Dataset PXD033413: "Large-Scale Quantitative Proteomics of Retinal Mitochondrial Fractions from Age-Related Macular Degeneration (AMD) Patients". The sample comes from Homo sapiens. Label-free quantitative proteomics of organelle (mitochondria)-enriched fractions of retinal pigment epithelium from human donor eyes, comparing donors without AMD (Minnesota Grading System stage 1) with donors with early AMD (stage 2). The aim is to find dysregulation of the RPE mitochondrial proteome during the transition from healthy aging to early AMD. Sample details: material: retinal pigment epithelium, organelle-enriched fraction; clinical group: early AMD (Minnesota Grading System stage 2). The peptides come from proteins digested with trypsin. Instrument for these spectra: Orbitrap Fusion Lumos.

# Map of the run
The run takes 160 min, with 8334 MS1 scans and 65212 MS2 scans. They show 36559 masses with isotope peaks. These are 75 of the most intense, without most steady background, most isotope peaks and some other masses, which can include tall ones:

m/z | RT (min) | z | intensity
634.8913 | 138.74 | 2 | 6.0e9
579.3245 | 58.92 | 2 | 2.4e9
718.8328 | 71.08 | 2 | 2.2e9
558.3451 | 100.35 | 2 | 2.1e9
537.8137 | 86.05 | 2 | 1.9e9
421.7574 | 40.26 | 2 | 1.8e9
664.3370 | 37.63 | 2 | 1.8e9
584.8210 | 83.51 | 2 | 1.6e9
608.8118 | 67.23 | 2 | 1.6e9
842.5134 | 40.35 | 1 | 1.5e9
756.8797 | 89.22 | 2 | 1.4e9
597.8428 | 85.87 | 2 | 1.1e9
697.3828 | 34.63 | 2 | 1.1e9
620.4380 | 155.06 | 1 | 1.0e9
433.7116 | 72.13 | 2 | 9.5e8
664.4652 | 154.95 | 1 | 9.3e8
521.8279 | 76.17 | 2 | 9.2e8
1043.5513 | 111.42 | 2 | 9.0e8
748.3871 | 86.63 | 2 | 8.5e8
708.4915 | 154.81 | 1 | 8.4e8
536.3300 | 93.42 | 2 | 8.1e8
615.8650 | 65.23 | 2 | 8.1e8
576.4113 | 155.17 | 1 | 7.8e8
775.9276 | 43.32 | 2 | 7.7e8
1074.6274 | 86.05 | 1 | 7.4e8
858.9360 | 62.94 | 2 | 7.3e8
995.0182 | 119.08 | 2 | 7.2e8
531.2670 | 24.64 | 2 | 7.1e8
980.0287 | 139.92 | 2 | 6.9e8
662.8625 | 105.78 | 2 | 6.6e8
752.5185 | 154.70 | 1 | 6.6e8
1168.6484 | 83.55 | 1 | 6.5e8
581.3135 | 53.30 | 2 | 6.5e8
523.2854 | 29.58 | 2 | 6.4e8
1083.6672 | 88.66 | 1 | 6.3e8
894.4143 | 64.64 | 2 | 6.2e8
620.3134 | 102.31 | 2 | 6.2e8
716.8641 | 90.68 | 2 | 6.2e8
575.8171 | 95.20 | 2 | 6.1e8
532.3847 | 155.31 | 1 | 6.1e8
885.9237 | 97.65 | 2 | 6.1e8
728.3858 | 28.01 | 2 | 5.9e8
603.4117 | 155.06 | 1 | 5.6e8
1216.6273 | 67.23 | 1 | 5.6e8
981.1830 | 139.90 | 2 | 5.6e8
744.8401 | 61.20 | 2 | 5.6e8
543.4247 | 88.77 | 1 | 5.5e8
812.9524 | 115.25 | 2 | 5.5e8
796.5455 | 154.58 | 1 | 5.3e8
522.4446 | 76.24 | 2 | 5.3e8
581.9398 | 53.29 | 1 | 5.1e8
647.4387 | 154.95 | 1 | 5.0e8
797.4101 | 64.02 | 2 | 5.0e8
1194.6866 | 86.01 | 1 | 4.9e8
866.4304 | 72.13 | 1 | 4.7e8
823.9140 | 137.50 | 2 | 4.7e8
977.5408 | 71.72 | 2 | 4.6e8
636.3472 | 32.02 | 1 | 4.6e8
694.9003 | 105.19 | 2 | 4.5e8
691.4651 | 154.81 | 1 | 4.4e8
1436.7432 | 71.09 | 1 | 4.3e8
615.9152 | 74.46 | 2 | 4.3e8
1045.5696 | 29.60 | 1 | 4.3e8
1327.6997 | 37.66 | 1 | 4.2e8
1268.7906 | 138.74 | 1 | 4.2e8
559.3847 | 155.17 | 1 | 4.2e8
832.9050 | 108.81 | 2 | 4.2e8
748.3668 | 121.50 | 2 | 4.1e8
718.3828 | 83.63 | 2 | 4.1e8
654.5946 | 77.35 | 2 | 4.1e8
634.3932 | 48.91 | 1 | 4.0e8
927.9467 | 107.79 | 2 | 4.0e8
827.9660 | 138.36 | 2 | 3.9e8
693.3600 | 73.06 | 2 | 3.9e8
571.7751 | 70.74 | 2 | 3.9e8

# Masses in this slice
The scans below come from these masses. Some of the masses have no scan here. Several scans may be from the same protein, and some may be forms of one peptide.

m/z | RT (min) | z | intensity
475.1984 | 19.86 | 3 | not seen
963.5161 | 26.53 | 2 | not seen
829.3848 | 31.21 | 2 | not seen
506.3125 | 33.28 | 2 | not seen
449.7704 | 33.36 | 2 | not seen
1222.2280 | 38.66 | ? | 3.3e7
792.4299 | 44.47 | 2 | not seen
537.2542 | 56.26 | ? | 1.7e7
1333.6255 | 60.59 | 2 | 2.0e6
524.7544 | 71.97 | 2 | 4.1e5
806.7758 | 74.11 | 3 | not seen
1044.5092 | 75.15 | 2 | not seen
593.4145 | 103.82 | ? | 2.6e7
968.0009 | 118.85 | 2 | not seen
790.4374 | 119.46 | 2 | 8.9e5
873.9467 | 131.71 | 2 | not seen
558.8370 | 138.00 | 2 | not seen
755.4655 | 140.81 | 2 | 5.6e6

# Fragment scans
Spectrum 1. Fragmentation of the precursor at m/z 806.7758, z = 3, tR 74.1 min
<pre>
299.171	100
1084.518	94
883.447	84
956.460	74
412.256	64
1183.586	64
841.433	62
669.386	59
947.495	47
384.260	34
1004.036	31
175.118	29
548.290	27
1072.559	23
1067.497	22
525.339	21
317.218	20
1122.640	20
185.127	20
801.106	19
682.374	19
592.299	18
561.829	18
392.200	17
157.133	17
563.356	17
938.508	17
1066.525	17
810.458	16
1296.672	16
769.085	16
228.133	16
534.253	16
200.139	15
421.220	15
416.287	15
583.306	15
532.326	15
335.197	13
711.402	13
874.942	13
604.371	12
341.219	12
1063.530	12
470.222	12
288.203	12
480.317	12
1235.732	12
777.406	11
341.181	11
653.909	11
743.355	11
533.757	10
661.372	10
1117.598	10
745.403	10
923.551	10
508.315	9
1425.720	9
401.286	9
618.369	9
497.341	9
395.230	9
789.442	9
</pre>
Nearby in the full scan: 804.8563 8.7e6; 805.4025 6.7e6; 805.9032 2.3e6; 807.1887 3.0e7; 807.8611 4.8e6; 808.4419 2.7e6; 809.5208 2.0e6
Peak identities: 175.118 (y1+); 288.203 (y2+); 401.286 (y3+); 532.326 (y4+); 669.386 (y5+); 335.197 (y5++); 841.433 (y7+); 421.220 (y7++); 956.460 (y8+); 1084.518 (y9+); 1183.586 (y10+); 592.299 (y10++); 1296.672 (y11+); 1425.720 (y12+); 777.406 (y13++); 883.447 (y15++); 947.495 (y16++); 1004.036 (y17++); 1117.598 (y19++); 745.403 (y19+++); 769.085 (y20+++); 185.127 (b2+); 299.171 (b3+); 412.256 (b4+); 525.339 (b5+); 1122.640 (b10+); 561.829 (b10++); 1235.732 (b11+); 618.369 (b11++); 789.442 (b14++); 384.260 (y3-NH3+); 470.222 (y8-NH3++); 1067.497 (y9-NH3+); 533.757 (y9-H2O++); 534.253 (y9-NH3++); 395.230 (b4-NH3+); 508.315 (b5-NH3+); 157.133 (a2+); 497.341 (a5+); 801.106 (precursor-NH3+++); 200.139 (int(NL-CO)); 228.133 (int(NL)); 341.181 (int(KPD)); 341.219 (int(NLL)); 583.306 (int(PDKEI)); 682.374 (int(PDKEIV))
Leading candidate: IANLLKPDKEIVQDGDHMIIR [99%]

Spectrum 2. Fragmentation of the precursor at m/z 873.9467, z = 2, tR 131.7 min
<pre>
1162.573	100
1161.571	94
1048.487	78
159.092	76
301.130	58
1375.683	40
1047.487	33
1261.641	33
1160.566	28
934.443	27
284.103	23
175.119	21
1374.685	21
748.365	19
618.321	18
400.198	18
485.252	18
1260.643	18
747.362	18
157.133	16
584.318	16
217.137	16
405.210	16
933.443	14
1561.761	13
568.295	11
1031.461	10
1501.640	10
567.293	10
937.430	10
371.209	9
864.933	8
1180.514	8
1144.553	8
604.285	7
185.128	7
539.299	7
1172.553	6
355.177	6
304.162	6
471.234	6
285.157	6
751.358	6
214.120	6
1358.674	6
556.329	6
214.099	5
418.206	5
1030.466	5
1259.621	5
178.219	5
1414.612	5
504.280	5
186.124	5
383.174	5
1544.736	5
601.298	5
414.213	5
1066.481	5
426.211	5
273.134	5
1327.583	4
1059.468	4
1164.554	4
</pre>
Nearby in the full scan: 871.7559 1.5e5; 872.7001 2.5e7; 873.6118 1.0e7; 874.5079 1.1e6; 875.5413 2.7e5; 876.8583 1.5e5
Peak identities: none
Leading candidate: unknown
A peptide near this m/z would explain some peaks: AIWNVINWENVTER (2+, m/z 872.44): 175.119 (y1+); 185.128 (b2+); 304.162 (y2+); 371.209 (b3+); 405.210 (y3+); 485.252 (b4+); 504.280 (y4+); 584.318 (b5+); 618.321 (y5+); 747.362 (y6+); 933.443 (y7+); 1047.487 (y8+); 1160.566 (y9+)

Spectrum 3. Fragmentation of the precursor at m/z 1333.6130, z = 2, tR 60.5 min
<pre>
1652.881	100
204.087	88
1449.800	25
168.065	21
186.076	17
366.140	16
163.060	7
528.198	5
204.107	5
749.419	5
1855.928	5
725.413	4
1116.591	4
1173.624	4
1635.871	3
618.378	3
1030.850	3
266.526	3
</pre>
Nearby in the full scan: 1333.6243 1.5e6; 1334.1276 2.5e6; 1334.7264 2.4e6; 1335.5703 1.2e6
Peak identities: none
Leading candidate: unknown

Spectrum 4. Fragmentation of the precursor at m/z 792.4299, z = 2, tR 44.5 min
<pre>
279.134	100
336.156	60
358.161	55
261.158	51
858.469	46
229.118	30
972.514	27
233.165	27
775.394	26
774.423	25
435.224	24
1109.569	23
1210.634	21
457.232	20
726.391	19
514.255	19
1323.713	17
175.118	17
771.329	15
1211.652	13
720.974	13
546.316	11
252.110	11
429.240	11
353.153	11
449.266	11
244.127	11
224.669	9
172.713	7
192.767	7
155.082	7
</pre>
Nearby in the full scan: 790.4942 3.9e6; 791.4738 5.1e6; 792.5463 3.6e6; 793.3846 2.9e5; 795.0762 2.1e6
Peak identities: 546.316 (y5+); 858.469 (y8+); 972.514 (y9+); 261.158 (b2+); 726.391 (b6+); 1109.569 (b10+); 1210.634 (b11+); 1323.713 (b12+); 244.127 (y2-NH3+); 233.165 (a2+); 353.153 (int(THN))
Leading candidate: FLITHNPTNATLNK [99%]

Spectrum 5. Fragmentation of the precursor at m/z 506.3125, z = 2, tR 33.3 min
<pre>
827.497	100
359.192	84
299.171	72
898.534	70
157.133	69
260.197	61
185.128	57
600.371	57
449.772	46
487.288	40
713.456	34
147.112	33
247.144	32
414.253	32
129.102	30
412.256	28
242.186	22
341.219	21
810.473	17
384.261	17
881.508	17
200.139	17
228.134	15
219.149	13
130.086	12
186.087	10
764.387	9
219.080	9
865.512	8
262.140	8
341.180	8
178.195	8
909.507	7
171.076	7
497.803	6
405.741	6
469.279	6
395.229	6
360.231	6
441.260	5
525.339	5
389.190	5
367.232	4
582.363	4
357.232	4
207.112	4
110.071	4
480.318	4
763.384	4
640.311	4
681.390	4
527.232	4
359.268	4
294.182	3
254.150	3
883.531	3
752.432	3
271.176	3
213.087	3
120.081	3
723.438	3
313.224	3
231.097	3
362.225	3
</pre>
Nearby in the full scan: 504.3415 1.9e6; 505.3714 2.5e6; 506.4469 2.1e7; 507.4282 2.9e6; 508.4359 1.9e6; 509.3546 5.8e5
Against scan 1, this peptide measures about 1406.70 Da lighter. The peaks in common include scan 1's b2+, b3+, b4+ and b5+. Moved by the same mass, divided by the ion's charge: that scan's y19++ to 414.253 (y7++ here).
Peak identities: 147.112 (y1+); 262.140 (y2+); 359.192 (y3+); 487.288 (y4+); 600.371 (y5+); 713.456 (y6+); 357.232 (y6++); 827.497 (y7+); 414.253 (y7++); 898.534 (y8+); 449.772 (y8++); 185.128 (b2+); 299.171 (b3+); 412.256 (b4+); 525.339 (b5+); 865.512 (b8+); 129.102 (y1-H2O+); 130.086 (y1-NH3+); 341.180 (y3-H2O+); 469.279 (y4-H2O+); 582.363 (y5-H2O+); 810.473 (y7-NH3+); 405.741 (y7-NH3++); 881.508 (y8-NH3+); 441.260 (y8-NH3++); 395.229 (b4-NH3+); 367.232 (b7-NH3++); 157.133 (a2+); 271.176 (a3+); 384.261 (a4+); 497.803 (precursor-NH3++); 186.087 (int(AN)); 200.139 (int(NL-CO)); 213.087 (int(PD)); 228.134 (int(NL)); 242.186 (int(LK)); 341.219 (int(NLL))
Leading candidate: IANLLKPDK [99%]

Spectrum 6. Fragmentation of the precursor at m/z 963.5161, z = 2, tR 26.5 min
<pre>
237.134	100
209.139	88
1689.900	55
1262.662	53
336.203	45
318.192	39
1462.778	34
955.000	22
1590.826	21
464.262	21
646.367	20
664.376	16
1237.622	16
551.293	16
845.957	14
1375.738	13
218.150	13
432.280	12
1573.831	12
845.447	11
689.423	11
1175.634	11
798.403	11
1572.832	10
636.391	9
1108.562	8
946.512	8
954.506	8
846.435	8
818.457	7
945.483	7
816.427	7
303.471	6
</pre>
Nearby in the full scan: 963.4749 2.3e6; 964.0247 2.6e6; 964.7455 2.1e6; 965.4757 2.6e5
Peak identities: 218.150 (y2+); 432.280 (y4+); 689.423 (y6+); 818.457 (y7+); 946.512 (y8+); 1175.634 (y10+); 1262.662 (y11+); 1375.738 (y12+); 1462.778 (y13+); 1590.826 (y14+); 1689.900 (y15+); 845.447 (y15++); 237.134 (b2+); 336.203 (b3+); 464.262 (b4+); 551.293 (b5+); 664.376 (b6+); 1108.562 (b10+); 1237.622 (b11+); 798.403 (b14++); 1572.832 (y14-H2O+); 318.192 (b3-H2O+); 646.367 (b6-H2O+); 846.435 (b15-NH3++); 209.139 (a2+); 954.506 (precursor-H2O++); 955.000 (precursor-NH3++); 1573.831 (y14-H2O+ isotope)
Leading candidate: HVVQSISTQQEKETIAK [99%]

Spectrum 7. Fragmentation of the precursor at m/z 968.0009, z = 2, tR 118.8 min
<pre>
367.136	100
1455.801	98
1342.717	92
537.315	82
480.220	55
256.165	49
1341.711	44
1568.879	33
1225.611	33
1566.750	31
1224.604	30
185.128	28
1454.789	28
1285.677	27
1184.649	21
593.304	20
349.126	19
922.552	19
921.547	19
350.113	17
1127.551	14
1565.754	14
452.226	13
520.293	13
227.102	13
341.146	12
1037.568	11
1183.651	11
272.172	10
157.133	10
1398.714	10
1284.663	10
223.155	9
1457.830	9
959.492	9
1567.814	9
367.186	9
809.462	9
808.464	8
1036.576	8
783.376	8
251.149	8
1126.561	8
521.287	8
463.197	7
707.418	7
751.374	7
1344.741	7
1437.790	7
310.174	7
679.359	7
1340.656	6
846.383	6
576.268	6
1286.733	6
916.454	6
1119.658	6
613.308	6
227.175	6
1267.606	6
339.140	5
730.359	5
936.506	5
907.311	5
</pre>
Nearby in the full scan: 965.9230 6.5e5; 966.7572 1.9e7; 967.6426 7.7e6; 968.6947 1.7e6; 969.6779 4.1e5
Peak identities: none
Leading candidate: no reliable match

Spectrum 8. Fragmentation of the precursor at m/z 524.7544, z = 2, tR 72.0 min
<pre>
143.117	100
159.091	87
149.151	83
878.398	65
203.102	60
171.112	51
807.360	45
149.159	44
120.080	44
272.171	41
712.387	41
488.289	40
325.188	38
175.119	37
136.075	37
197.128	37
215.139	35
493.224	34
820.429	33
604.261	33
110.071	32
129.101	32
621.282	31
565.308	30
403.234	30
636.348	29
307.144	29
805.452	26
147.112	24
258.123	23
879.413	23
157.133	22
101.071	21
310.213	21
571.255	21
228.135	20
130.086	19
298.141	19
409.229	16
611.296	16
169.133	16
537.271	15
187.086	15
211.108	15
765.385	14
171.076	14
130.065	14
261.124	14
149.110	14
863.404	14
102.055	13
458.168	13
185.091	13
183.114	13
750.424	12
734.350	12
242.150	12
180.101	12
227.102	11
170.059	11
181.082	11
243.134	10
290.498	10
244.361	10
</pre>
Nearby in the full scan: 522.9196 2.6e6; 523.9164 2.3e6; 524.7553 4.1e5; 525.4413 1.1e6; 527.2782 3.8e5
Peak identities: 147.112 (y1+); 307.144 (y2+); 493.224 (y3+); 621.282 (y4+); 807.360 (y5+); 878.398 (y6+); 171.112 (b2+); 242.150 (b3+); 129.101 (y1-H2O+); 130.086 (y1-NH3+); 604.261 (y4-NH3+); 143.117 (a2+); 101.071 (Imm-Q); 159.091 (Imm-W)
Leading candidate: GLAWQWC[Carbamidomethyl]K [99%]
Probably mixed in: VPRPDALDNESWGFVHPR (4+, m/z 523.76): 175.119 (y1+); 197.128 (b2+); 272.171 (y2+); 409.229 (y3+); 565.308 (b5+); 636.348 (b6+); 712.387 (y6+)

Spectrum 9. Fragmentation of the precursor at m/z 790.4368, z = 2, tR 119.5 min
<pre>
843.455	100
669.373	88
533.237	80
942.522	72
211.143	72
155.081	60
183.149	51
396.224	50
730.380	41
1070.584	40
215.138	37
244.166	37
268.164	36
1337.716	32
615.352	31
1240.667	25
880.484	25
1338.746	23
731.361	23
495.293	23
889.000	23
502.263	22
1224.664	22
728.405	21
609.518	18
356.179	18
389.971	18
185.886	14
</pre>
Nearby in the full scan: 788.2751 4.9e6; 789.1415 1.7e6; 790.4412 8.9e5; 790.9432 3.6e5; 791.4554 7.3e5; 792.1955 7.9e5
Peak identities: 244.166 (y2+); 502.263 (y5+); 615.352 (y6+); 730.380 (y7+); 843.455 (y8+); 942.522 (y9+); 1070.584 (y10+); 1240.667 (y12+); 1337.716 (y13+); 669.373 (y13++); 215.138 (a2+); 155.081 (int(PG)); 183.149 (int(LP-CO)); 211.143 (int(LP)); 268.164 (int(LPG)); 396.224 (int(PGLQ)); 495.293 (int(PGLQV))
Leading candidate: ELPGLQVLDLSGNPK [99%]

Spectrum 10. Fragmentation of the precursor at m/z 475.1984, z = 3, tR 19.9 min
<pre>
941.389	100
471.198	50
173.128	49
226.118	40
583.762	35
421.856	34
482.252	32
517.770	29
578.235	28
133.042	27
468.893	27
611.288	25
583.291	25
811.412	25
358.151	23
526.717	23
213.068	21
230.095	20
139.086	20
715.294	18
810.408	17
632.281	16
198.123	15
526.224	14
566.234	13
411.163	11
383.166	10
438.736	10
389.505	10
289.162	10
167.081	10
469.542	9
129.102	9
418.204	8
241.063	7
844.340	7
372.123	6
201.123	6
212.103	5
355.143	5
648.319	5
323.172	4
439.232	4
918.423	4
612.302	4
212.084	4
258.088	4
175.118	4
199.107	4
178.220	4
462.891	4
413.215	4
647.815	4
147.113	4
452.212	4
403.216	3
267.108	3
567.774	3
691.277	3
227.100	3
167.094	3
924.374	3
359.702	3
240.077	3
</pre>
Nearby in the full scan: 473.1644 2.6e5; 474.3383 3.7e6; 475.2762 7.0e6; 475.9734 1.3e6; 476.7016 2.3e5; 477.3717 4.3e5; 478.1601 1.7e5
Peak identities: 175.118 (y1+); 289.162 (y3+); 418.204 (y4+); 578.235 (y5+); 715.294 (y6+); 358.151 (y6++); 844.340 (y7+); 941.389 (y8+); 471.198 (y8++); 389.505 (y10+++); 632.281 (y11++); 421.856 (y11+++); 258.088 (b2+); 355.143 (b3+); 526.224 (y9-H2O++); 526.717 (y9-NH3++); 240.077 (b2-H2O+); 133.042 (a1+); 230.095 (a2+); 198.123 (int(PQ-CO)); 226.118 (int(PQ)); 267.108 (int(EH)); 323.172 (int(PPQ)); 452.212 (int(PQPE))
Leading candidate: C[Carbamidomethyl]PPQPEHC[Carbamidomethyl]EGGR [99%]

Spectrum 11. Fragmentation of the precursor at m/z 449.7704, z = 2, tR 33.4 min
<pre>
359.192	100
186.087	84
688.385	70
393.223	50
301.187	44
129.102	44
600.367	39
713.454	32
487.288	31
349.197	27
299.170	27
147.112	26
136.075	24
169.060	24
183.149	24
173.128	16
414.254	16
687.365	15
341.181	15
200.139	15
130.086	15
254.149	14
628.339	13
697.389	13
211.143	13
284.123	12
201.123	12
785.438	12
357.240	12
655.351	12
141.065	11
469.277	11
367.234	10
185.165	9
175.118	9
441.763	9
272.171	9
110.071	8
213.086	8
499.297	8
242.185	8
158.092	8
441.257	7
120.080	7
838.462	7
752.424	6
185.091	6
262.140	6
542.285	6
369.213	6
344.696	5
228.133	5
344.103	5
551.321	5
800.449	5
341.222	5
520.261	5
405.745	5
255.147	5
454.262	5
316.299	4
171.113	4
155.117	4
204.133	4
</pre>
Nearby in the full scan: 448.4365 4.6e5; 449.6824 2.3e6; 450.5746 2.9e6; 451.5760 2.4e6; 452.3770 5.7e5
Compared with scan 5, this peptide measures about 113.08 Da lighter. The peaks in common include that scan's y1+, y2+, y3+, y4+, y5+, y6+ and y7++. Shifted by that mass: that scan's b3+ to 186.087 (b2+ here), b4+ to 299.170 (b3+ here), b8+ to 752.424 (b7+ here).
Peak identities: 147.112 (y1+); 262.140 (y2+); 359.192 (y3+); 487.288 (y4+); 600.367 (y5+); 713.454 (y6+); 414.254 (y7++); 186.087 (b2+); 299.170 (b3+); 752.424 (b7+); 129.102 (y1-H2O+); 130.086 (y1-NH3+); 341.181 (y3-H2O+); 469.277 (y4-H2O+); 405.745 (y7-NH3++); 169.060 (b2-NH3+); 158.092 (a2+); 441.257 (precursor-NH3++); 185.091 (int(PD-CO)); 200.139 (int(NL-CO)); 213.086 (int(PD)); 228.133 (int(NL)); 242.185 (int(LK)); 454.262 (int(LKPD))
Leading candidate: ANLLKPDK [99%]

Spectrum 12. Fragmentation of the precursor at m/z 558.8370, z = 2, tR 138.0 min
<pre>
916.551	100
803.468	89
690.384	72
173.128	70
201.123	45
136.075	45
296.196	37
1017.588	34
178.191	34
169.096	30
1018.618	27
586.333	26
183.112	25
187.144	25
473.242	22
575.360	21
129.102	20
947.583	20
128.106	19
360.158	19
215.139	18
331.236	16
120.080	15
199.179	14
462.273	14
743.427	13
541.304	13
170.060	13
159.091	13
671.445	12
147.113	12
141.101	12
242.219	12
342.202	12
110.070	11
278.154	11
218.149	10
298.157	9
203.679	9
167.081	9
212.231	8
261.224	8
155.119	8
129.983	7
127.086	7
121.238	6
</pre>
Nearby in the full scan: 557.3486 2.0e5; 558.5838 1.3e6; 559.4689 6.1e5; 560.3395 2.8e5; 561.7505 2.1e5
Peak identities: 147.113 (y1+); 218.149 (y2+); 331.236 (y3+); 462.273 (y4+); 575.360 (y5+); 690.384 (y6+); 803.468 (y7+); 916.551 (y8+); 201.123 (b2+); 129.102 (y1-H2O+); 183.112 (b2-H2O+); 296.196 (b3-H2O+); 173.128 (a2+); 187.144 (int(TL-CO)); 215.139 (int(TL)); 342.202 (int(LLD)); 360.158 (int(DLM)); 473.242 (int(LDLM))
Leading candidate: VTLLDLMIAK [99%]

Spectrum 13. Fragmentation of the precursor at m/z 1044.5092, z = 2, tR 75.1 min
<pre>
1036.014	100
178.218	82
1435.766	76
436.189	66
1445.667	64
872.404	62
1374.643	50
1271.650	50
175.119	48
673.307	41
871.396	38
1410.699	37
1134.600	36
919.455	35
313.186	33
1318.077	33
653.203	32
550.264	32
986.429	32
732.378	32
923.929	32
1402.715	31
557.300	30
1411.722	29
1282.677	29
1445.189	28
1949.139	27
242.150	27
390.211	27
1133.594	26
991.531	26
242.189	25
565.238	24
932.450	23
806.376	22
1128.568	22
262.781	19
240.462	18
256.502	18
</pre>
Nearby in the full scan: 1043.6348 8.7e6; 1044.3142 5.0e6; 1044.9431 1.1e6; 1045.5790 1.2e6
Peak identities: none
Leading candidate: no reliable match

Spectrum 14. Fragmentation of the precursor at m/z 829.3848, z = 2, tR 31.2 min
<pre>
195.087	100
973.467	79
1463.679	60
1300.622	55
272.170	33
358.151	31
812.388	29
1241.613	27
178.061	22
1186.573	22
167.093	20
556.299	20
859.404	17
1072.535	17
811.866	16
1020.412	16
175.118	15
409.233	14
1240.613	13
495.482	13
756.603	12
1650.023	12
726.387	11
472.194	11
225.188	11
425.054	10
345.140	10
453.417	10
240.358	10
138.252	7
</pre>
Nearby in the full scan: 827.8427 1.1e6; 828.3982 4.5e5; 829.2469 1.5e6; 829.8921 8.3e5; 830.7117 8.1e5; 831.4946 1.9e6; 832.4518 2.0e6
Peak identities: 175.118 (y1+); 272.170 (y2+); 409.233 (y3+); 556.299 (y4+); 973.467 (y8+); 1072.535 (y9+); 1186.573 (y10+); 1300.622 (y11+); 1463.679 (y12+); 195.087 (b2+); 358.151 (b3+); 472.194 (b4+); 167.093 (a2+)
Leading candidate: GHYNNVSC[Carbamidomethyl]AVFHPR [99%]

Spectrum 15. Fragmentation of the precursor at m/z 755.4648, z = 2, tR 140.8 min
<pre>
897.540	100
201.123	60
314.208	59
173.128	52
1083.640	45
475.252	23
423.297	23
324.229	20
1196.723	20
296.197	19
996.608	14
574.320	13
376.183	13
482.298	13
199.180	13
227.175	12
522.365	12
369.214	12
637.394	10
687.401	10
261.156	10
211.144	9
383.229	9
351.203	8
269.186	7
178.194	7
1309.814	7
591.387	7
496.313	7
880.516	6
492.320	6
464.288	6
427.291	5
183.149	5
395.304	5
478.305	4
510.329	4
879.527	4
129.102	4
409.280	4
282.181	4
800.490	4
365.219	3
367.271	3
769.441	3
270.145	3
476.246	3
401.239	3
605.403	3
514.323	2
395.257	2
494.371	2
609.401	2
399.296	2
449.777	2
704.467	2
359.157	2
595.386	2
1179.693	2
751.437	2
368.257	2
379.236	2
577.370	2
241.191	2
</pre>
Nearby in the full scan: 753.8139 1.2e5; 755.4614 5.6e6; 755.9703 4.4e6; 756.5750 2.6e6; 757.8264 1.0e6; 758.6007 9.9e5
Peak identities: 261.156 (y2+); 376.183 (y3+); 475.252 (y4+); 574.320 (y5+); 687.401 (y6+); 800.490 (y7+); 897.540 (y8+); 996.608 (y9+); 1083.640 (y10+); 1196.723 (y11+); 1309.814 (y12+); 201.123 (b2+); 314.208 (b3+); 427.291 (b4+); 514.323 (b5+); 129.102 (y1-H2O+); 359.157 (y3-NH3+); 879.527 (y8-H2O+); 880.516 (y8-NH3+); 1179.693 (y11-NH3+); 296.197 (b3-H2O+); 409.280 (b4-H2O+); 496.313 (b5-H2O+); 595.386 (b6-H2O+); 173.128 (a2+); 399.296 (a4+); 183.149 (int(PL-CO)); 199.180 (int(IL-CO)); 211.144 (int(PL)); 227.175 (int(IL)); 324.229 (int(PLL)); 423.297 (int(VPLL)); 522.365 (int(PLLVV)); 637.394 (int(PLLVVD))
Leading candidate: SILLSVPLLVVDNK [99%]

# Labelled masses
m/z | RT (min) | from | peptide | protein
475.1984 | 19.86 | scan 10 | C[Carbamidomethyl]PPQPEHC[Carbamidomethyl]EGGR | HTRA1
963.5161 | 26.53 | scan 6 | HVVQSISTQQEKETIAK | ATP5PB
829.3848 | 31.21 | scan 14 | GHYNNVSC[Carbamidomethyl]AVFHPR | COPA
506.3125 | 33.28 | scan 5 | IANLLKPDK | RBP1
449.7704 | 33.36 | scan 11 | ANLLKPDK | RBP1
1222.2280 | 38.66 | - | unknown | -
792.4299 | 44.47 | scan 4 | FLITHNPTNATLNK | PTP4A2 (or a close relative)
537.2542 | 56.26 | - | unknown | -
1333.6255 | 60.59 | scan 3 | unknown | -
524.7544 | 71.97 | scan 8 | GLAWQWC[Carbamidomethyl]K | SPHK2
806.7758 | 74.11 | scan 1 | IANLLKPDKEIVQDGDHMIIR | RBP1
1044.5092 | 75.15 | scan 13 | unknown | -
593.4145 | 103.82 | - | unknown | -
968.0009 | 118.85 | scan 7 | unknown | -
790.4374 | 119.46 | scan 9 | ELPGLQVLDLSGNPK | TSKU
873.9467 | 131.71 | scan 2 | unknown | -
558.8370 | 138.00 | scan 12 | VTLLDLMIAK | ATXN10
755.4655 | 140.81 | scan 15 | SILLSVPLLVVDNK | COPA

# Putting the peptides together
- Scans 1, 5 and 11: 3 peptides of Retinol-binding protein 1 (RBP1, P09455). These scans cover residues 33-53 of its 135 residues.
- Scans 14 and 15: 2 peptides of Coatomer subunit alpha (COPA, P53621). These scans cover residues 247-260 and 1031-1044 of its 1224 residues.